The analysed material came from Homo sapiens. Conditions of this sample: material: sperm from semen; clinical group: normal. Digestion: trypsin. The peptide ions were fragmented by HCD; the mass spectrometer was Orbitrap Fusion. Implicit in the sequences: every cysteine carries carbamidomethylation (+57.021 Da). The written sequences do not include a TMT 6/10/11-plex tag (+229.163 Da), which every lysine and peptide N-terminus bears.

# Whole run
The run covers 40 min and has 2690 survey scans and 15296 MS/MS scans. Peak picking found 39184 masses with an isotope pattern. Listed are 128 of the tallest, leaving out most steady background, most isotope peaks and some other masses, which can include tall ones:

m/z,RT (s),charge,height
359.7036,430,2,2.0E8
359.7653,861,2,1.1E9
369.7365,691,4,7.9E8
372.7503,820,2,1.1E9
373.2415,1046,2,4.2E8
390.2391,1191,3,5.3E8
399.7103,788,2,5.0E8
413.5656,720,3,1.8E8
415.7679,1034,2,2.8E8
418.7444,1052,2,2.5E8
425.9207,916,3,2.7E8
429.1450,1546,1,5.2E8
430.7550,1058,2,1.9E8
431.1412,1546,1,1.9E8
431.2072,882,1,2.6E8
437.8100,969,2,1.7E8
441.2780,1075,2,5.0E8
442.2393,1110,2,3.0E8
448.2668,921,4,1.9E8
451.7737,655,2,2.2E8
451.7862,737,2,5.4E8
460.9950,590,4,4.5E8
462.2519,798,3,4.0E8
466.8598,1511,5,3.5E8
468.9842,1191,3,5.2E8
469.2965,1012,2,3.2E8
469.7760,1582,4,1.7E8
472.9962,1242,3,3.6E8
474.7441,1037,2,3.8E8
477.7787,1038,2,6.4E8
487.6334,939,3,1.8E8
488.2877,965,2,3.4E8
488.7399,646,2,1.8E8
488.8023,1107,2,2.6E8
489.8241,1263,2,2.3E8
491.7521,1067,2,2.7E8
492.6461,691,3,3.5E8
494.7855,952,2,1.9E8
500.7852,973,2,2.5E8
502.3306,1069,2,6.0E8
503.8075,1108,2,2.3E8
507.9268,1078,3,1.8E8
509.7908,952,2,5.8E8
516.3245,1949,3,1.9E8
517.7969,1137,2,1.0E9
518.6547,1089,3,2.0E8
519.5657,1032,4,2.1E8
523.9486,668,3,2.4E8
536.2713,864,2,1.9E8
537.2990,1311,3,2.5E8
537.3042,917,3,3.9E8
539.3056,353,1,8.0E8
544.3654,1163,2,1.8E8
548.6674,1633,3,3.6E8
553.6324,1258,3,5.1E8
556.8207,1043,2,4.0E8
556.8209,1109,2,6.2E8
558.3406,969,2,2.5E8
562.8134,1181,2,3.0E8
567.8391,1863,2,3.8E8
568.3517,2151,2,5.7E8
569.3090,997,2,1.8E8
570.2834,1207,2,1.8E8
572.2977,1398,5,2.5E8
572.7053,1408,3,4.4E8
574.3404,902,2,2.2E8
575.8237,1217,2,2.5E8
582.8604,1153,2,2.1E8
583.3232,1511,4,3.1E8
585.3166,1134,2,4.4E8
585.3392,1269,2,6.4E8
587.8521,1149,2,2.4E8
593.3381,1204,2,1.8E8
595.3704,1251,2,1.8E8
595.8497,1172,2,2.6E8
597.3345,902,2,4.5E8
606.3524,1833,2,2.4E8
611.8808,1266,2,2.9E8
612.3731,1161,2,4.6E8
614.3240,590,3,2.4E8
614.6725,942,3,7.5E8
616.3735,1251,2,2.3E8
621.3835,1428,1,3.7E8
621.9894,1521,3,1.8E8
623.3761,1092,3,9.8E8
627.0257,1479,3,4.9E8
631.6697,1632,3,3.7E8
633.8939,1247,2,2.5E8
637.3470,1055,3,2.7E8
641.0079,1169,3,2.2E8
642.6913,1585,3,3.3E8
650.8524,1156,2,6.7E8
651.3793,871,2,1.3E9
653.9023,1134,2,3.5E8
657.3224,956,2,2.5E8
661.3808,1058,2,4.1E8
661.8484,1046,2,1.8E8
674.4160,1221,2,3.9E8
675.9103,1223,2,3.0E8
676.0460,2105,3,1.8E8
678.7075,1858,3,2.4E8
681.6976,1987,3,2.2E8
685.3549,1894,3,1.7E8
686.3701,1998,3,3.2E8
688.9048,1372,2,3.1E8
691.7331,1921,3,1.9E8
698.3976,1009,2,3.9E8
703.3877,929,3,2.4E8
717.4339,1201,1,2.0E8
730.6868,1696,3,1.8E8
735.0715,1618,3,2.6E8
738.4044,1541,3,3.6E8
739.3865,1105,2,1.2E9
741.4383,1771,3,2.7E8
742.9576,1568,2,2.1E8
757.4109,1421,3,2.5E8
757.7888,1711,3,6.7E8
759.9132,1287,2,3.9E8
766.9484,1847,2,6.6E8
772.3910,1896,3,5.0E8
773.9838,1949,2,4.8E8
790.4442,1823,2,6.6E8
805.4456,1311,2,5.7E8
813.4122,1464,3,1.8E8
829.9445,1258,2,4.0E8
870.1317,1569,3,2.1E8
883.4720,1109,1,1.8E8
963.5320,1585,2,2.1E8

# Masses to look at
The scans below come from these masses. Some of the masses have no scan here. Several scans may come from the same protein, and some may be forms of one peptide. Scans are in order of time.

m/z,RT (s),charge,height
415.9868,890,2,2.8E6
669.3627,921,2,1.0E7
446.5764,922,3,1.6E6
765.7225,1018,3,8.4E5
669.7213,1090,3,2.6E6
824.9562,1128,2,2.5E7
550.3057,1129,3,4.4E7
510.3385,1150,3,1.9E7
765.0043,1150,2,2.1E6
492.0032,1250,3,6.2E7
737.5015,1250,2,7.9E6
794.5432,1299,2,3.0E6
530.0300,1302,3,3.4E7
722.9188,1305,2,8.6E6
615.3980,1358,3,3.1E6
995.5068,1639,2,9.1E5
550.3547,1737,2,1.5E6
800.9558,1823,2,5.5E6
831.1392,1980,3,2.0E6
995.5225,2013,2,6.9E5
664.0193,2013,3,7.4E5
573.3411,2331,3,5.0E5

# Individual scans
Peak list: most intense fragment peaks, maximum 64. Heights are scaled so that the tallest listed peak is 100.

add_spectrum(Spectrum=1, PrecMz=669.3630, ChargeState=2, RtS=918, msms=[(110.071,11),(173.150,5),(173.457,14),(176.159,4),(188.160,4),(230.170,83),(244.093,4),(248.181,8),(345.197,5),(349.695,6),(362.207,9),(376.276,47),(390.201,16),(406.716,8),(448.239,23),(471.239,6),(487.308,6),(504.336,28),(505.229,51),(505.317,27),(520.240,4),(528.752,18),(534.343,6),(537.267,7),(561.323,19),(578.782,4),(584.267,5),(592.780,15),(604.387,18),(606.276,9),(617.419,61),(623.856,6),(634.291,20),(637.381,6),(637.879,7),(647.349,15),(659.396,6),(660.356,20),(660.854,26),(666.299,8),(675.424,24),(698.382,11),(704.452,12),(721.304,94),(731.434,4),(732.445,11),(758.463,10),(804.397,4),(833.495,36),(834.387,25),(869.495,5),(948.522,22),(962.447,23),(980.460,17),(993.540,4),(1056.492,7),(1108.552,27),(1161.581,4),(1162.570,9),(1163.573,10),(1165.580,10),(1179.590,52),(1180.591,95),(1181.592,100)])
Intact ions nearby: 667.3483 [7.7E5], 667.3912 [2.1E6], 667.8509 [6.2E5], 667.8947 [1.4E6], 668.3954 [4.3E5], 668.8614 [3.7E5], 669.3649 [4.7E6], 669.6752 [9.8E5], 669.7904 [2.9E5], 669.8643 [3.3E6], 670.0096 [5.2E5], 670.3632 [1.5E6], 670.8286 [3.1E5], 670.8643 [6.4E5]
Labelled peaks: 376.276 [y1], 504.336 [y2], 617.419 [y3], 732.445 [y4], 833.495 [y5], 948.522 [y6], 390.201 [b1], 505.229 [b2], 606.276 [b3], 721.304 [b4], 834.387 [b5], 962.447 [b6], 487.308 [y2-NH3], 362.207 [a1], 660.356 [p-H2O++], 660.854 [p-NH3++], 230.170 [tag ion]
ID: CDTDIQK
Estimated probability: 99%
Protein: Actin-related protein T2 (ACTRT2, Q8TDY3)

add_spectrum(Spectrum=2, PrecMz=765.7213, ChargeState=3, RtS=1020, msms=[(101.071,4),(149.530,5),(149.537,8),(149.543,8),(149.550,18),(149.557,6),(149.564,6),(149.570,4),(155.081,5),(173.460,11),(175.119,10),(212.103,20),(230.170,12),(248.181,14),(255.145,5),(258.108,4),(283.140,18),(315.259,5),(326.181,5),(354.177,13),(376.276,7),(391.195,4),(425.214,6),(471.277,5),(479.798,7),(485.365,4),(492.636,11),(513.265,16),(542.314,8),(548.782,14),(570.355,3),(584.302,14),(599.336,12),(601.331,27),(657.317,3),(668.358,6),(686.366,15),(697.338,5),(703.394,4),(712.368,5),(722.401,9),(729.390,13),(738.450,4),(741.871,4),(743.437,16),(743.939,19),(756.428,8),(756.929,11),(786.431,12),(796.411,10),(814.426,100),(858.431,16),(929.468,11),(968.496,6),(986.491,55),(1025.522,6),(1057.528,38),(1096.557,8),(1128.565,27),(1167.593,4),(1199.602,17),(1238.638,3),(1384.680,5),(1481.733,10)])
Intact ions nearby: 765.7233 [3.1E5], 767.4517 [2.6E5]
Labelled peaks: 175.119 [y1], 391.195 [y3], 601.331 [y5], 729.390 [y6], 858.431 [y7], 929.468 [y8], 986.491 [y9], 1057.528 [y10], 1128.565 [y11], 1199.602 [y12], 1384.680 [y15], 1481.733 [y16], 471.277 [b3], 542.314 [b4], 599.336 [b5], 686.366 [b6], 814.426 [b7], 968.496 [b9], 1025.522 [b10], 1096.557 [b11], 1167.593 [b12], 1238.638 [b13], 584.302 [y5-NH3], 712.368 [y6-NH3], 668.358 [b6-H2O], 796.411 [b7-H2O], 786.431 [a7], 155.081 [PG internal], 212.103 [PGG internal], 258.108 [EQ internal], 283.140 [QPG internal], 354.177 [PGGAA internal], 425.214 [PGGAAA internal], 101.071 [imm(Q)], 230.170 [tag ion]
ID: GPSAGSQPGGAAAAGAEQPLSER
Estimated probability: 99%
Protein: Coiled-coil domain-containing protein 166 (CCDC166, P0CW27)

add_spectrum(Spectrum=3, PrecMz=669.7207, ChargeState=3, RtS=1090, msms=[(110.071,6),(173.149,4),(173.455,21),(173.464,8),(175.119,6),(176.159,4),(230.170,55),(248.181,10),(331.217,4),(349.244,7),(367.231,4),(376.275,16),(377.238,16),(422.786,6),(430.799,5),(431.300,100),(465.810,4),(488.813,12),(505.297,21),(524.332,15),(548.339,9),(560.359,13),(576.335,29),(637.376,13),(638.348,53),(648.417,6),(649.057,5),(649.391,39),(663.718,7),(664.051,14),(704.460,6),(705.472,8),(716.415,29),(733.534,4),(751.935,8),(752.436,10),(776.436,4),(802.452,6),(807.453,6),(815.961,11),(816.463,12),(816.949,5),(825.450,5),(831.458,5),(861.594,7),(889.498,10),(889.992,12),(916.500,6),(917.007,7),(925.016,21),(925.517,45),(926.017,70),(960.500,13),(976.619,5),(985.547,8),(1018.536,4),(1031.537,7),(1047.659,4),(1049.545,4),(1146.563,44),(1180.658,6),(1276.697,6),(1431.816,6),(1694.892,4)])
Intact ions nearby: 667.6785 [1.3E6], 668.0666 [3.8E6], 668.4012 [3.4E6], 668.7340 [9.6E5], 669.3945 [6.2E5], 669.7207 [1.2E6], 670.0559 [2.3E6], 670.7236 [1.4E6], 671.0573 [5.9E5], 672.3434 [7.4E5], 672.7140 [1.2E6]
Labelled peaks: 376.275 [y1], 733.534 [y2], 861.594 [y3], 431.300 [y3++], 976.619 [y4], 488.813 [y4++], 1047.659 [y5], 524.332 [y5++], 1431.816 [y9], 716.415 [y9++], 751.935 [y10++], 815.961 [y11++], 377.238 [b1], 505.297 [b2], 576.335 [b3], 831.458 [b6], 960.500 [b7], 1031.537 [b8], 1146.563 [b9], 422.786 [y3-NH3++], 349.244 [a1], 548.339 [a3], 663.718 [p-H2O+++], 664.051 [p-NH3+++], 230.170 [tag ion], 752.436 [y10++ 13C], 816.463 [y11++ 13C]
ID: FQAPSAEAN(deam)QKK
Estimated probability: 99%
Protein: Actin-related protein T2 (ACTRT2, Q8TDY3)

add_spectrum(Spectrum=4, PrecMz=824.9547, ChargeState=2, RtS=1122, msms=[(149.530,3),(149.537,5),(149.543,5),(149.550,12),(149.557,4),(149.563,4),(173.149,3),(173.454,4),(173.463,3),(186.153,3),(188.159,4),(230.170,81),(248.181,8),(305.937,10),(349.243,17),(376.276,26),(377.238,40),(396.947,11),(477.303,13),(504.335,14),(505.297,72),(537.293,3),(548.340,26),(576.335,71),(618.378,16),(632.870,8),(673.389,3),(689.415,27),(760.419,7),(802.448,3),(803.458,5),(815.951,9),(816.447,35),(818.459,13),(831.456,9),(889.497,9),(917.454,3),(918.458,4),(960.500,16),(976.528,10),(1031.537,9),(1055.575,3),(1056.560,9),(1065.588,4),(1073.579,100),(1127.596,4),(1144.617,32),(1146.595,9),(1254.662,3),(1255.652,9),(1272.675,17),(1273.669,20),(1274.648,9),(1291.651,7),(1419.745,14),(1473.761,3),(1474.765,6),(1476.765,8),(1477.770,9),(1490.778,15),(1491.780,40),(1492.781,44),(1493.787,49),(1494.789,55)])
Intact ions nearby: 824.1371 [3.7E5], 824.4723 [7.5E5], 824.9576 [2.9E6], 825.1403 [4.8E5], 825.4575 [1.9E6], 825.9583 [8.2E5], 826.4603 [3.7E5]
Relative to scan 3, this peptide measures about 358.25 Da lighter. The peaks in common include scan 3's b1, b2, b3, b6, b7, b8 and y1. Shifted by that mass, divided by the ion's charge: that scan's y4 to 618.378 (y3 here), y5 to 689.415 (y4 here), y9 to 1073.579 (y8 here), y9++ to 537.293 (y8++ here).
Labelled peaks: 376.276 [y1], 504.335 [y2], 618.378 [y3], 689.415 [y4], 818.459 [y5], 889.497 [y6], 976.528 [y7], 1073.579 [y8], 537.293 [y8++], 1144.617 [y9], 1272.675 [y10], 377.238 [b1], 505.297 [b2], 576.335 [b3], 673.389 [b4], 760.419 [b5], 831.456 [b6], 960.500 [b7], 1031.537 [b8], 1055.575 [y8-H2O], 1056.560 [y8-NH3], 1127.596 [y9-NH3], 1254.662 [y10-H2O], 1255.652 [y10-NH3], 349.243 [a1], 477.303 [a2], 548.340 [a3], 803.458 [a6], 815.951 [p-H2O++], 816.447 [p-NH3++], 230.170 [tag ion], 1273.669 [y10 13C]
ID: FQAPSAEANQK
Estimated probability: 99%
Protein: Actin-related protein T2 (ACTRT2, Q8TDY3)

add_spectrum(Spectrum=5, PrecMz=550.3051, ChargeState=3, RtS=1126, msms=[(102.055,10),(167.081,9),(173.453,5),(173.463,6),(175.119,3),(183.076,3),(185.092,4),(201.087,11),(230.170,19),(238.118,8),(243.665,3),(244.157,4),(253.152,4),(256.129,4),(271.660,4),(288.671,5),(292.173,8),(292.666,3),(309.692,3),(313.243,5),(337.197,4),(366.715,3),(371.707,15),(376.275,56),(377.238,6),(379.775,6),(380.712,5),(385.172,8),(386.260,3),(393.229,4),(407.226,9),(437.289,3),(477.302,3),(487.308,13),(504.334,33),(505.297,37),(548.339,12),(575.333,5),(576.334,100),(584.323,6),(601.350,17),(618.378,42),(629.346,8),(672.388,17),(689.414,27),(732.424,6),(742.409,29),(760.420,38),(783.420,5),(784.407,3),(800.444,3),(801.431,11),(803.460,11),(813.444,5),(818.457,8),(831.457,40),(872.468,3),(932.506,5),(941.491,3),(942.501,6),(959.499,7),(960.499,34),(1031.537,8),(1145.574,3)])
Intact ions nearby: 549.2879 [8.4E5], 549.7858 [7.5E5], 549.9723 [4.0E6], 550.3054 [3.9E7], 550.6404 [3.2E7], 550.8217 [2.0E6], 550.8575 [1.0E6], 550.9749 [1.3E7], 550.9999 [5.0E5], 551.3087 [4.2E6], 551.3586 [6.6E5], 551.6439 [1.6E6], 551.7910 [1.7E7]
Same neutral mass as scan 4, in a different charge state and at about the same time. The peaks in common include scan 4's b6, b7, b8, y1, y2, y3, y4 and y5.
Labelled peaks: 376.275 [y1], 504.334 [y2], 618.378 [y3], 309.692 [y3++], 689.414 [y4], 818.457 [y5], 377.238 [b1], 505.297 [b2], 576.334 [b3], 760.420 [b5], 831.457 [b6], 960.499 [b7], 1031.537 [b8], 1145.574 [b9], 487.308 [y2-NH3], 244.157 [y2-NH3++], 601.350 [y3-NH3], 672.388 [y4-NH3], 800.444 [y5-H2O], 801.431 [y5-NH3], 872.468 [y6-NH3], 959.499 [y7-NH3], 742.409 [b5-H2O], 813.444 [b6-H2O], 477.302 [a2], 548.339 [a3], 732.424 [a5], 803.460 [a6], 932.506 [a7], 167.081 [PS-H2O internal], 183.076 [AE-H2O internal], 185.092 [PS internal], 201.087 [AE internal], 238.118 [APS-H2O internal], 256.129 [APS internal], 385.172 [PSAE internal], 102.055 [imm(E)], 230.170 [tag ion]
ID: FQAPSAEANQK
Estimated probability: 99%
Protein: Actin-related protein T2 (ACTRT2, Q8TDY3)

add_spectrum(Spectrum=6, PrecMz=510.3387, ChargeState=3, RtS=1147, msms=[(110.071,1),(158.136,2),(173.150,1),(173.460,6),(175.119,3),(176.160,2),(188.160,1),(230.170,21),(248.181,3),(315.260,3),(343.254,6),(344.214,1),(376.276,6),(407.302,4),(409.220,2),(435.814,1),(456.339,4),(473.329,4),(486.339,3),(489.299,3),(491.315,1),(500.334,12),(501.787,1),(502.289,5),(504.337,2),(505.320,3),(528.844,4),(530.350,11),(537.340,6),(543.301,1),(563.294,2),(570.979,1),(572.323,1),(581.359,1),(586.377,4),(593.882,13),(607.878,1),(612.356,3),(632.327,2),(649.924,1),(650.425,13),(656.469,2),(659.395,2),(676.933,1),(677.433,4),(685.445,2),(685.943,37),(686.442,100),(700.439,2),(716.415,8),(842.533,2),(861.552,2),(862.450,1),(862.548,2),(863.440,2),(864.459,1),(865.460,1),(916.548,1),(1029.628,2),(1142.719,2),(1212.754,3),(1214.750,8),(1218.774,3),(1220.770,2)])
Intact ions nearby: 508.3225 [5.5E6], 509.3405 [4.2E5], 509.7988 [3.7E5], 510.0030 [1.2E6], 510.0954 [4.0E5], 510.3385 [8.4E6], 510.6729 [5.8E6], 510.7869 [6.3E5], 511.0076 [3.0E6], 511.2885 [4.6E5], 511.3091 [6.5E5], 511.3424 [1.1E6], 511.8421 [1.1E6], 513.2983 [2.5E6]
Labelled peaks: 376.276 [y1], 473.329 [y2], 530.350 [y3], 659.395 [y4], 716.415 [y5], 537.340 [y6++], 593.882 [y7++], 343.254 [b1], 456.339 [b2], 407.302 [b3++], 435.814 [b4++], 500.334 [b5++], 528.844 [b6++], 315.260 [a1], 504.337 [p-H2O+++], 230.170 [tag ion]
ID: LLKGEGPK
Estimated probability: 99%
Protein: Cellular retinoic acid-binding protein 2 (CRABP2, P29373)

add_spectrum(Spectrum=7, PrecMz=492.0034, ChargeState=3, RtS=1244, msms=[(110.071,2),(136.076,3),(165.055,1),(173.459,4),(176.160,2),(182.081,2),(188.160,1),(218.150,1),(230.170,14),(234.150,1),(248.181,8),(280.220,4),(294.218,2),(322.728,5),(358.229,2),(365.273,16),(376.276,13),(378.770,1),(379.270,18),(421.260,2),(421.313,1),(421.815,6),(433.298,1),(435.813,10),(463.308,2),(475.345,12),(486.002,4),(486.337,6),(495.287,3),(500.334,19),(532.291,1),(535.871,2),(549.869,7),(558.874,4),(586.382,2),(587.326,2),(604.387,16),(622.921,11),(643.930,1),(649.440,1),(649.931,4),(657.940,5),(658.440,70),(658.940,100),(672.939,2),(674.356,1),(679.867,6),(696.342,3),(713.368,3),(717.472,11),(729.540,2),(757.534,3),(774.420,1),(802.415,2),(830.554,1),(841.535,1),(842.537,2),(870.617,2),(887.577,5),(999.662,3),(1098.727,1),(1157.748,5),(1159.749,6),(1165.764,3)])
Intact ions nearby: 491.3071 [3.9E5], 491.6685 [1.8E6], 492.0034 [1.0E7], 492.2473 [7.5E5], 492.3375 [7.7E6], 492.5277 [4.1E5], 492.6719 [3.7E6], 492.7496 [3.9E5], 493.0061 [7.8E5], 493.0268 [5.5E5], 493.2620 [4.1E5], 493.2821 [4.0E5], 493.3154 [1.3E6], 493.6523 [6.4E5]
Labelled peaks: 376.276 [y1], 475.345 [y2], 604.387 [y3], 717.472 [y4], 830.554 [y5], 887.577 [y6], 294.218 [b1++], 322.728 [b2++], 757.534 [b3], 379.270 [b3++], 870.617 [b4], 435.813 [b4++], 999.662 [b5], 500.334 [b5++], 1098.727 [b6], 549.869 [b6++], 586.382 [y3-H2O], 729.540 [a3], 486.002 [p-H2O+++], 230.170 [tag ion], 486.337 [p-H2O+++ 13C]
ID: KGLIEVK
Estimated probability: 99%
Protein: Acetyl-CoA acetyltransferase, cytosolic (ACAT2, Q9BWD1)

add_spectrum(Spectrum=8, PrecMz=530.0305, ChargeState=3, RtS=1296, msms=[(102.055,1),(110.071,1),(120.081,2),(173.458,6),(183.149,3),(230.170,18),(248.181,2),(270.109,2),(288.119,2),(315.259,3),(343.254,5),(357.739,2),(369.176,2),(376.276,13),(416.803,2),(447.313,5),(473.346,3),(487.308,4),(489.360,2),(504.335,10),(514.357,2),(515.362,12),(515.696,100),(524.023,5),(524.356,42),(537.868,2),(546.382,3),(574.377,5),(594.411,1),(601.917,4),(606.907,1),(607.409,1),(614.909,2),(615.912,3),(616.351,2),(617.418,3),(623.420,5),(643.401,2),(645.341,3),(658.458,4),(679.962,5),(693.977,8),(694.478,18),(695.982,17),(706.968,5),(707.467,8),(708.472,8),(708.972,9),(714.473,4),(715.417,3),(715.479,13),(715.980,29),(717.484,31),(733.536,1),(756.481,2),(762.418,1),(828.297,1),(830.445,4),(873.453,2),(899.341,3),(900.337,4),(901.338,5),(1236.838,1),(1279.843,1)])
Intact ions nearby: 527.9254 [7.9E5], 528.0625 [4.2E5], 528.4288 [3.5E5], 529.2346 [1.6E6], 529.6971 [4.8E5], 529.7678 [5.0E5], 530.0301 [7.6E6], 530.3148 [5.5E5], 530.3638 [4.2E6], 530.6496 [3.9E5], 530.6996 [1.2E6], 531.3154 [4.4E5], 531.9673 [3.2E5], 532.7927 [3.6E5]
Labelled peaks: 376.276 [y1], 733.536 [y2], 473.346 [y4++], 623.420 [y7++], 343.254 [b1], 643.401 [b4], 606.907 [b7++], 614.909 [y7-NH3++], 315.259 [a1], 524.023 [p-H2O+++], 524.356 [p-NH3+++], 230.170 [tag ion], 607.409 [b7++ 13C]
ID: LQTAVLKK
Estimated probability: 65%
Alternative assignments: LATVKQLK, probability 5%
Protein: Caldesmon (CALD1, Q05682), if the peptide is right

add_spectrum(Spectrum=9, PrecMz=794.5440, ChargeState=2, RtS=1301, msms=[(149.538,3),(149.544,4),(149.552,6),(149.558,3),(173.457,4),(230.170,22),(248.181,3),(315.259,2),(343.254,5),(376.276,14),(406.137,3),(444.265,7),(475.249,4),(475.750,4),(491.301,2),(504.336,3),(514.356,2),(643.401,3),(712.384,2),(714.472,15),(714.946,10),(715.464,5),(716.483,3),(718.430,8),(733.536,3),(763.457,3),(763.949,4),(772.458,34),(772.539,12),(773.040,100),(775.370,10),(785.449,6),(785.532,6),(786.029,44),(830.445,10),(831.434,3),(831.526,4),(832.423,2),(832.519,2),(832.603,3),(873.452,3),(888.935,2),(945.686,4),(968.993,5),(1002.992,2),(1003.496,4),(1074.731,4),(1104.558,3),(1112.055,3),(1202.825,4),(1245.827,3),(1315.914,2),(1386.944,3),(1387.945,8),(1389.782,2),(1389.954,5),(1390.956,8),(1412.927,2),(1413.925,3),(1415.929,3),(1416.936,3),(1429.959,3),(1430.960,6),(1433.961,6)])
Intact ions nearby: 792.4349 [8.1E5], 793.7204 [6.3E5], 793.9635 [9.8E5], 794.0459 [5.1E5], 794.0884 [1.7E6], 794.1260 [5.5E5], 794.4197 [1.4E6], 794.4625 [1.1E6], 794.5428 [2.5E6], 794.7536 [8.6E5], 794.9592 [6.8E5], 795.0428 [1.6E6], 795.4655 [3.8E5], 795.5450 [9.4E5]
Labelled peaks: 376.276 [y1], 733.536 [y2], 945.686 [y4], 1245.827 [y7], 343.254 [b1], 643.401 [b4], 315.259 [a1], 785.532 [p-H2O++], 786.029 [p-NH3++], 230.170 [tag ion]
ID: LQTAVLKK
Estimated probability: 95%
Protein: Caldesmon (CALD1, Q05682)

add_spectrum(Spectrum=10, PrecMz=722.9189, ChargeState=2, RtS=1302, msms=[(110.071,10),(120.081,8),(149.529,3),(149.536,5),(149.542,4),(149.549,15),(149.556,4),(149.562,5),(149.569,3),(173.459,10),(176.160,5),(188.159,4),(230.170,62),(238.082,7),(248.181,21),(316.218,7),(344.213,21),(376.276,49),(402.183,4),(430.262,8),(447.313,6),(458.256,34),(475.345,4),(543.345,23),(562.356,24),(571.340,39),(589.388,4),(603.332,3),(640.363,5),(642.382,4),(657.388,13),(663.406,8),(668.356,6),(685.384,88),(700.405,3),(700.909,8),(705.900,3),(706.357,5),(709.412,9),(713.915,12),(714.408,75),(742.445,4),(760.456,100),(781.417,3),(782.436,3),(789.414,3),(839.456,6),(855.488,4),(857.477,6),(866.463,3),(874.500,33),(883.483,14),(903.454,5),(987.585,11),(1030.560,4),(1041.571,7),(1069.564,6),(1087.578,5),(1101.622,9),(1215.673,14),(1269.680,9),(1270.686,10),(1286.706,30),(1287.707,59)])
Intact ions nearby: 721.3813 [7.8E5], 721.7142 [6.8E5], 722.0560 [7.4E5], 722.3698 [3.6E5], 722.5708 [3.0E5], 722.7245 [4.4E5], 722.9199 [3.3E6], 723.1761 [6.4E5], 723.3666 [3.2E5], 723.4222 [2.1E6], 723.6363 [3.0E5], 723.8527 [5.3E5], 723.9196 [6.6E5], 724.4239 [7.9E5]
Labelled peaks: 376.276 [y1], 562.356 [y2], 663.406 [y3], 760.456 [y4], 874.500 [y5], 987.585 [y6], 1101.622 [y7], 344.213 [b1], 458.256 [b2], 571.340 [b3], 685.384 [b4], 782.436 [b5], 883.483 [b6], 1069.564 [b7], 742.445 [y4-H2O], 857.477 [y5-NH3], 668.356 [b4-NH3], 866.463 [b6-NH3], 316.218 [a1], 430.262 [a2], 543.345 [a3], 657.388 [a4], 855.488 [a6], 1041.571 [a7], 713.915 [p-H2O++], 714.408 [p-NH3++], 230.170 [tag ion]
ID: NNLNPTWK
Estimated probability: 99%
Protein: Copine-1 (CPNE1, Q99829)

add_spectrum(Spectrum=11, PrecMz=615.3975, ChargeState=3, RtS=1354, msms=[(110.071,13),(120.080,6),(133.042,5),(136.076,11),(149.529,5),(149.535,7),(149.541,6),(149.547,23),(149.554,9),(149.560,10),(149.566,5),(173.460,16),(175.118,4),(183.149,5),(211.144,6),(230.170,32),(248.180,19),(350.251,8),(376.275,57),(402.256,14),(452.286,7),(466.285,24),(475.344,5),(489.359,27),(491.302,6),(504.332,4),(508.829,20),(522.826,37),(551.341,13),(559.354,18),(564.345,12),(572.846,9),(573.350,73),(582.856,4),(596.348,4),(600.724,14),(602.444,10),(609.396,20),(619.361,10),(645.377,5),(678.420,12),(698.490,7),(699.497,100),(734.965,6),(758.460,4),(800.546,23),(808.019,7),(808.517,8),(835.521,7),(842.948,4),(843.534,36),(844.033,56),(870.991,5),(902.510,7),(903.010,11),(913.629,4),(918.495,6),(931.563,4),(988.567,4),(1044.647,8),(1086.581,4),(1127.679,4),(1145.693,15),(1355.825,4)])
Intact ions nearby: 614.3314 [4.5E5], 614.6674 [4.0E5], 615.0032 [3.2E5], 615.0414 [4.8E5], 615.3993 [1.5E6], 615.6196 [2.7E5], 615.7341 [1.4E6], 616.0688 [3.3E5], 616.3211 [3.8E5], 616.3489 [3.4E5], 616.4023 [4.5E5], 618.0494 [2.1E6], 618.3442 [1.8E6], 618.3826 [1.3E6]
Labelled peaks: 376.275 [y1], 489.359 [y2], 602.444 [y3], 699.497 [y4], 350.251 [y4++], 800.546 [y5], 913.629 [y6], 402.256 [b3++], 931.563 [b4], 466.285 [b4++], 1044.647 [b5], 522.826 [b5++], 1145.693 [b6], 573.350 [b6++], 1355.825 [b8], 678.420 [b8++], 734.965 [b9++], 1127.679 [b6-H2O], 564.345 [b6-H2O++], 609.396 [p-H2O+++], 183.149 [PL-CO internal], 211.144 [PL internal], 230.170 [tag ion]
ID: SKEQLTPLIK
Estimated probability: 99%
Protein: Apolipoprotein A-II (APOA2, P02652)

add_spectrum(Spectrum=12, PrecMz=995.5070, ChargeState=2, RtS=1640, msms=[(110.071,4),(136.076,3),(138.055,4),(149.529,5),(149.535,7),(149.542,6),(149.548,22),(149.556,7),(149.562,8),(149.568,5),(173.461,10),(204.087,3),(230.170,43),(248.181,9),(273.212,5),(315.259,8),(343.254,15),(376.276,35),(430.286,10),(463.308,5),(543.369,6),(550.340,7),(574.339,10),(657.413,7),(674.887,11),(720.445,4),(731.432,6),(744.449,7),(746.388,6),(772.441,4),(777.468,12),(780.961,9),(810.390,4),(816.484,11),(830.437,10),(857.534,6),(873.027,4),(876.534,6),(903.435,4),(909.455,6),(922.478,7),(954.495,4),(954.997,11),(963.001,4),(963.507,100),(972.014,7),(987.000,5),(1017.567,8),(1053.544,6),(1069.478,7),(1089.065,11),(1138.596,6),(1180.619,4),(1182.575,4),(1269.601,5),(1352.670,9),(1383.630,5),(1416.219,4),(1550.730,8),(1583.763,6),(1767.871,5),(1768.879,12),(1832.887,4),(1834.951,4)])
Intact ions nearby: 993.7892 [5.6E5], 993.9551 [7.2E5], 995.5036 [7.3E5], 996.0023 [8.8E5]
Labelled peaks: 376.276 [y1], 810.390 [y5], 343.254 [b1], 430.286 [b2], 543.369 [b3], 657.413 [b4], 744.449 [b5], 857.534 [b6], 1017.567 [b7], 1180.619 [b8], 1352.670 [b10], 574.339 [y3-CH4SO], 746.388 [y5-CH4SO], 909.455 [y6-CH4SO], 1069.478 [y7-CH4SO], 1269.601 [y9-CH4SO], 1583.763 [y12-CH4SO], 1550.730 [b12-CH4SO], 315.259 [a1], 963.507 [p-CH4SO++], 987.000 [p-NH3++], 136.076 [imm(Y)], 230.170 [tag ion]
ID: ISLNSLCYGDM(ox)DK
Estimated probability: 99%
Protein: Copine-3 (CPNE3, O75131)

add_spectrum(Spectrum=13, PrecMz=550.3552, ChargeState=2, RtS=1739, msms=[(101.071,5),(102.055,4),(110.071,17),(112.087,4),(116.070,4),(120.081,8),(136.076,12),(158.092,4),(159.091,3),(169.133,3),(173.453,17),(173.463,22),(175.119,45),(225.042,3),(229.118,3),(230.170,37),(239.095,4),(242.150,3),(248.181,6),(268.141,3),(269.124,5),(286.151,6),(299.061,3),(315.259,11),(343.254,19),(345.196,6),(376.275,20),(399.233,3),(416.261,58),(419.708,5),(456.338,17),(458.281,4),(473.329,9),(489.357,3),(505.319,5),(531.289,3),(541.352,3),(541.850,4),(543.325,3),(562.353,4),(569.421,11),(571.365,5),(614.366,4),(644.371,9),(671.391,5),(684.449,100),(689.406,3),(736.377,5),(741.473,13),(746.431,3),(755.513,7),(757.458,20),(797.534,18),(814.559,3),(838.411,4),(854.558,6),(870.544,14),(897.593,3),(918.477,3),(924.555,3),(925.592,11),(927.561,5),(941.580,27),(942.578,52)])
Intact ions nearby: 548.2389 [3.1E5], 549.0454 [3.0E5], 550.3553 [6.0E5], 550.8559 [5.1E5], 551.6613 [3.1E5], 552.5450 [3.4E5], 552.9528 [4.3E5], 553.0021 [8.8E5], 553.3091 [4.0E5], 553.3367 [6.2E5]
Labelled peaks: 175.119 [y1], 416.261 [y3], 531.289 [y4], 644.371 [y5], 757.458 [y6], 343.254 [b1], 456.338 [b2], 569.421 [b3], 684.449 [b4], 797.534 [b5], 925.592 [b6], 158.092 [y1-NH3], 286.151 [y2-NH3], 399.233 [y3-NH3], 315.259 [a1], 897.593 [a6], 541.352 [p-H2O++], 229.118 [LD internal], 242.150 [LQ internal], 101.071 [imm(Q)], 112.087 [imm(R-NH3)], 230.170 [tag ion]
ID: ILLDLQR
Estimated probability: 99%
Protein: Inositol hexakisphosphate and diphosphoinositol-pentakisphosphate kinase 1 (PPIP5K1, Q6PFW1)

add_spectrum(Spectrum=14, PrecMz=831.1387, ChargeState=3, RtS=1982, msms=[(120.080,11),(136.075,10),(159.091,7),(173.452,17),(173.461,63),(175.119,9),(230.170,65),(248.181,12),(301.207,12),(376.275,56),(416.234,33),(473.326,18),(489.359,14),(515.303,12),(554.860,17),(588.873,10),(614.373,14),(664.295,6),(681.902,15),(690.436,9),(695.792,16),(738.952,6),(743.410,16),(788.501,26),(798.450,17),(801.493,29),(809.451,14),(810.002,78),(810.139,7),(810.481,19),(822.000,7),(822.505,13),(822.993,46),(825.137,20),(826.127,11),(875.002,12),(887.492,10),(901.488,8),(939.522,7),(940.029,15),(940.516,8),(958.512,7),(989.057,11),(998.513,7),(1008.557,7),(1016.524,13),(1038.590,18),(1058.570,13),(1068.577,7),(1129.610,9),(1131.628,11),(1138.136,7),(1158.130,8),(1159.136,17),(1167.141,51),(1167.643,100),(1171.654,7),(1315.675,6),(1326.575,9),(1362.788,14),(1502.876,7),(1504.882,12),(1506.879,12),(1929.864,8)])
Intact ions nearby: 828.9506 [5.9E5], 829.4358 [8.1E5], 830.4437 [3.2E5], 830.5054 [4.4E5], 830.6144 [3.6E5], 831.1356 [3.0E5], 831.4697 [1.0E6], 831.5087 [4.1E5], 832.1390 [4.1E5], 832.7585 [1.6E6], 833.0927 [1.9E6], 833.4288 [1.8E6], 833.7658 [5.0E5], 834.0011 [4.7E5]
Labelled peaks: 376.275 [y1], 489.359 [y2], 690.436 [y4], 588.873 [y6++], 1362.788 [y8], 681.902 [y8++], 875.002 [y11++], 939.522 [y12++], 989.057 [y13++], 1038.590 [y14++], 301.207 [b1], 416.234 [b2], 515.303 [b3], 614.373 [b4], 743.410 [b5], 1016.524 [b7], 1129.610 [b8], 1315.675 [b10], 901.488 [b12++], 958.512 [b13++], 1058.570 [b15++], 998.513 [b7-H2O], 825.137 [p-H2O+++], 159.091 [imm(W)], 230.170 [tag ion], 940.029 [y12++ 13C]
ID: ADVVESWIGEKENSLK
Estimated probability: 99%
Protein: Spectrin alpha chain, non-erythrocytic 1 (SPTAN1, Q13813)

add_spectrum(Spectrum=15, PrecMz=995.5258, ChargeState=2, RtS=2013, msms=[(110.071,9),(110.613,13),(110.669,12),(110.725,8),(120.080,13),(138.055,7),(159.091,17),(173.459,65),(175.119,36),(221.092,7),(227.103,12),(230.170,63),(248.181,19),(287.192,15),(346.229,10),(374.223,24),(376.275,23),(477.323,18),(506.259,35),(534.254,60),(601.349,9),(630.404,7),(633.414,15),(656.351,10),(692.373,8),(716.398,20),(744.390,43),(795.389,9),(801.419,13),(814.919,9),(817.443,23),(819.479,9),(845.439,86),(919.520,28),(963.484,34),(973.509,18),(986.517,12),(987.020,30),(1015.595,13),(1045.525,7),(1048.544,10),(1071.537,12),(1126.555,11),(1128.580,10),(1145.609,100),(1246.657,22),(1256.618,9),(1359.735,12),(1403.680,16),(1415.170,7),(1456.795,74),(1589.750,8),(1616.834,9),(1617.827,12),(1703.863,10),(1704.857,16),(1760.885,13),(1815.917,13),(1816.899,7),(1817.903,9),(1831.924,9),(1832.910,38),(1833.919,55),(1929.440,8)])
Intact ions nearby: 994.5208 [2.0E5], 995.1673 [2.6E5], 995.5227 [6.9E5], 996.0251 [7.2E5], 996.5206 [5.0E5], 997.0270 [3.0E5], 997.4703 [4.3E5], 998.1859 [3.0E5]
Labelled peaks: 175.119 [y1], 919.520 [y7], 1145.609 [y9], 1246.657 [y10], 1359.735 [y11], 1456.795 [y12], 1616.834 [y13], 1703.863 [y14], 287.192 [b1], 374.223 [b2], 534.254 [b3], 744.390 [b5], 845.439 [b6], 1071.537 [b8], 1256.618 [b10], 1403.680 [b11], 1589.750 [b12], 1815.917 [b14], 1128.580 [y9-NH3], 346.229 [a2], 506.259 [a3], 716.398 [a5], 817.443 [a6], 986.517 [p-H2O++], 987.020 [p-NH3++], 227.103 [PE internal], 120.080 [imm(F)], 159.091 [imm(W)], 230.170 [tag ion], 1617.827 [y13 13C], 1704.857 [y14 13C]
ID: GSCPLTPEQGFWLLR
Estimated probability: 99%
Protein: E3 ubiquitin-protein ligase TRIM69 (TRIM69, Q86WT6)

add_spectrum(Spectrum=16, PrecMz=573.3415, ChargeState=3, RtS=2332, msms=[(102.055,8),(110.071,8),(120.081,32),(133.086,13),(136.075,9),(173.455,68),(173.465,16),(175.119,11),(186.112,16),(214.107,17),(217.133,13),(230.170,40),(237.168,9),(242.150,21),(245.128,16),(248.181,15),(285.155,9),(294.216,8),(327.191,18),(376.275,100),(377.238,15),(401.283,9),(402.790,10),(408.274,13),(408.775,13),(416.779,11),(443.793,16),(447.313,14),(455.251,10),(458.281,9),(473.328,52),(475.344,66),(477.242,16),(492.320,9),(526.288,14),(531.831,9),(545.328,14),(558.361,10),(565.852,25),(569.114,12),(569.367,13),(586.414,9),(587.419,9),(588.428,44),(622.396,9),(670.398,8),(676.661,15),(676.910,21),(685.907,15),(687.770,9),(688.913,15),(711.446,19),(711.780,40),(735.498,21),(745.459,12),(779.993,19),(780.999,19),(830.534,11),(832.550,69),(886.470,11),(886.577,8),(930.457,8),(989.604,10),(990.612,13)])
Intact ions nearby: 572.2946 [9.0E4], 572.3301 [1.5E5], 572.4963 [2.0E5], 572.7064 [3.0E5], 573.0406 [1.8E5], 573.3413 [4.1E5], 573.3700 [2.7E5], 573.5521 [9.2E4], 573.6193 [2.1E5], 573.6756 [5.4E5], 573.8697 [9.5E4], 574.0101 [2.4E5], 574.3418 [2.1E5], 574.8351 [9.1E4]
Labelled peaks: no ion series assigned
ID: unknown

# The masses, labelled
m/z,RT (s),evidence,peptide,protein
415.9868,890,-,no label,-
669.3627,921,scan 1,CDTDIQK,ACTRT2
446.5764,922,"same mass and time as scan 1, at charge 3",CDTDIQK,ACTRT2
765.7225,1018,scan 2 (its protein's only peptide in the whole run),GPSAGSQPGGAAAAGAEQPLSER,CCDC166 (rests on one peptide)
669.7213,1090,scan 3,FQAPSAEAN(deam)QKK,ACTRT2
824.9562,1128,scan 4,FQAPSAEANQK,ACTRT2
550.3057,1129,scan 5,FQAPSAEANQK,ACTRT2
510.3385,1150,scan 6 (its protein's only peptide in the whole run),LLKGEGPK,CRABP2 (rests on one peptide)
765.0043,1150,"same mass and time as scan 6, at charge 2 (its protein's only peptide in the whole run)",LLKGEGPK,CRABP2 (rests on one peptide)
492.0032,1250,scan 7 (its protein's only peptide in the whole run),KGLIEVK,ACAT2 (rests on one peptide)
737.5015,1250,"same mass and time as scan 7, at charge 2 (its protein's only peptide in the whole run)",KGLIEVK,ACAT2 (rests on one peptide)
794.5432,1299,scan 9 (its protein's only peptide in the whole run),LQTAVLKK,CALD1 (rests on one peptide)
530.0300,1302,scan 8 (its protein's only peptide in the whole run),LQTAVLKK (uncertain),"CALD1, if the peptide is right (rests on one peptide)"
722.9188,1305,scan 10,NNLNPTWK,CPNE1
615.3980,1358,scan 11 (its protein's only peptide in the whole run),SKEQLTPLIK,APOA2 (rests on one peptide)
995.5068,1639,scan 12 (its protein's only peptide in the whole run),ISLNSLCYGDM(ox)DK,CPNE3 (rests on one peptide)
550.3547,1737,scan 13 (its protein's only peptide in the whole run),ILLDLQR,PPIP5K1 (rests on one peptide)
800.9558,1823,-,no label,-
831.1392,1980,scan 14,ADVVESWIGEKENSLK,SPTAN1
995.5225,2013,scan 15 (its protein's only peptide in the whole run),GSCPLTPEQGFWLLR,TRIM69 (rests on one peptide)
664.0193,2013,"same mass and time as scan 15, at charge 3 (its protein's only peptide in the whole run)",GSCPLTPEQGFWLLR,TRIM69 (rests on one peptide)
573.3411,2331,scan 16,no label,-

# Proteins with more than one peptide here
- Scans 1, 3, 4 and 5: 3 peptides of Actin-related protein T2 (ACTRT2, Q8TDY3). These scans cover residues 44-55 and 287-293 of its 377 residues.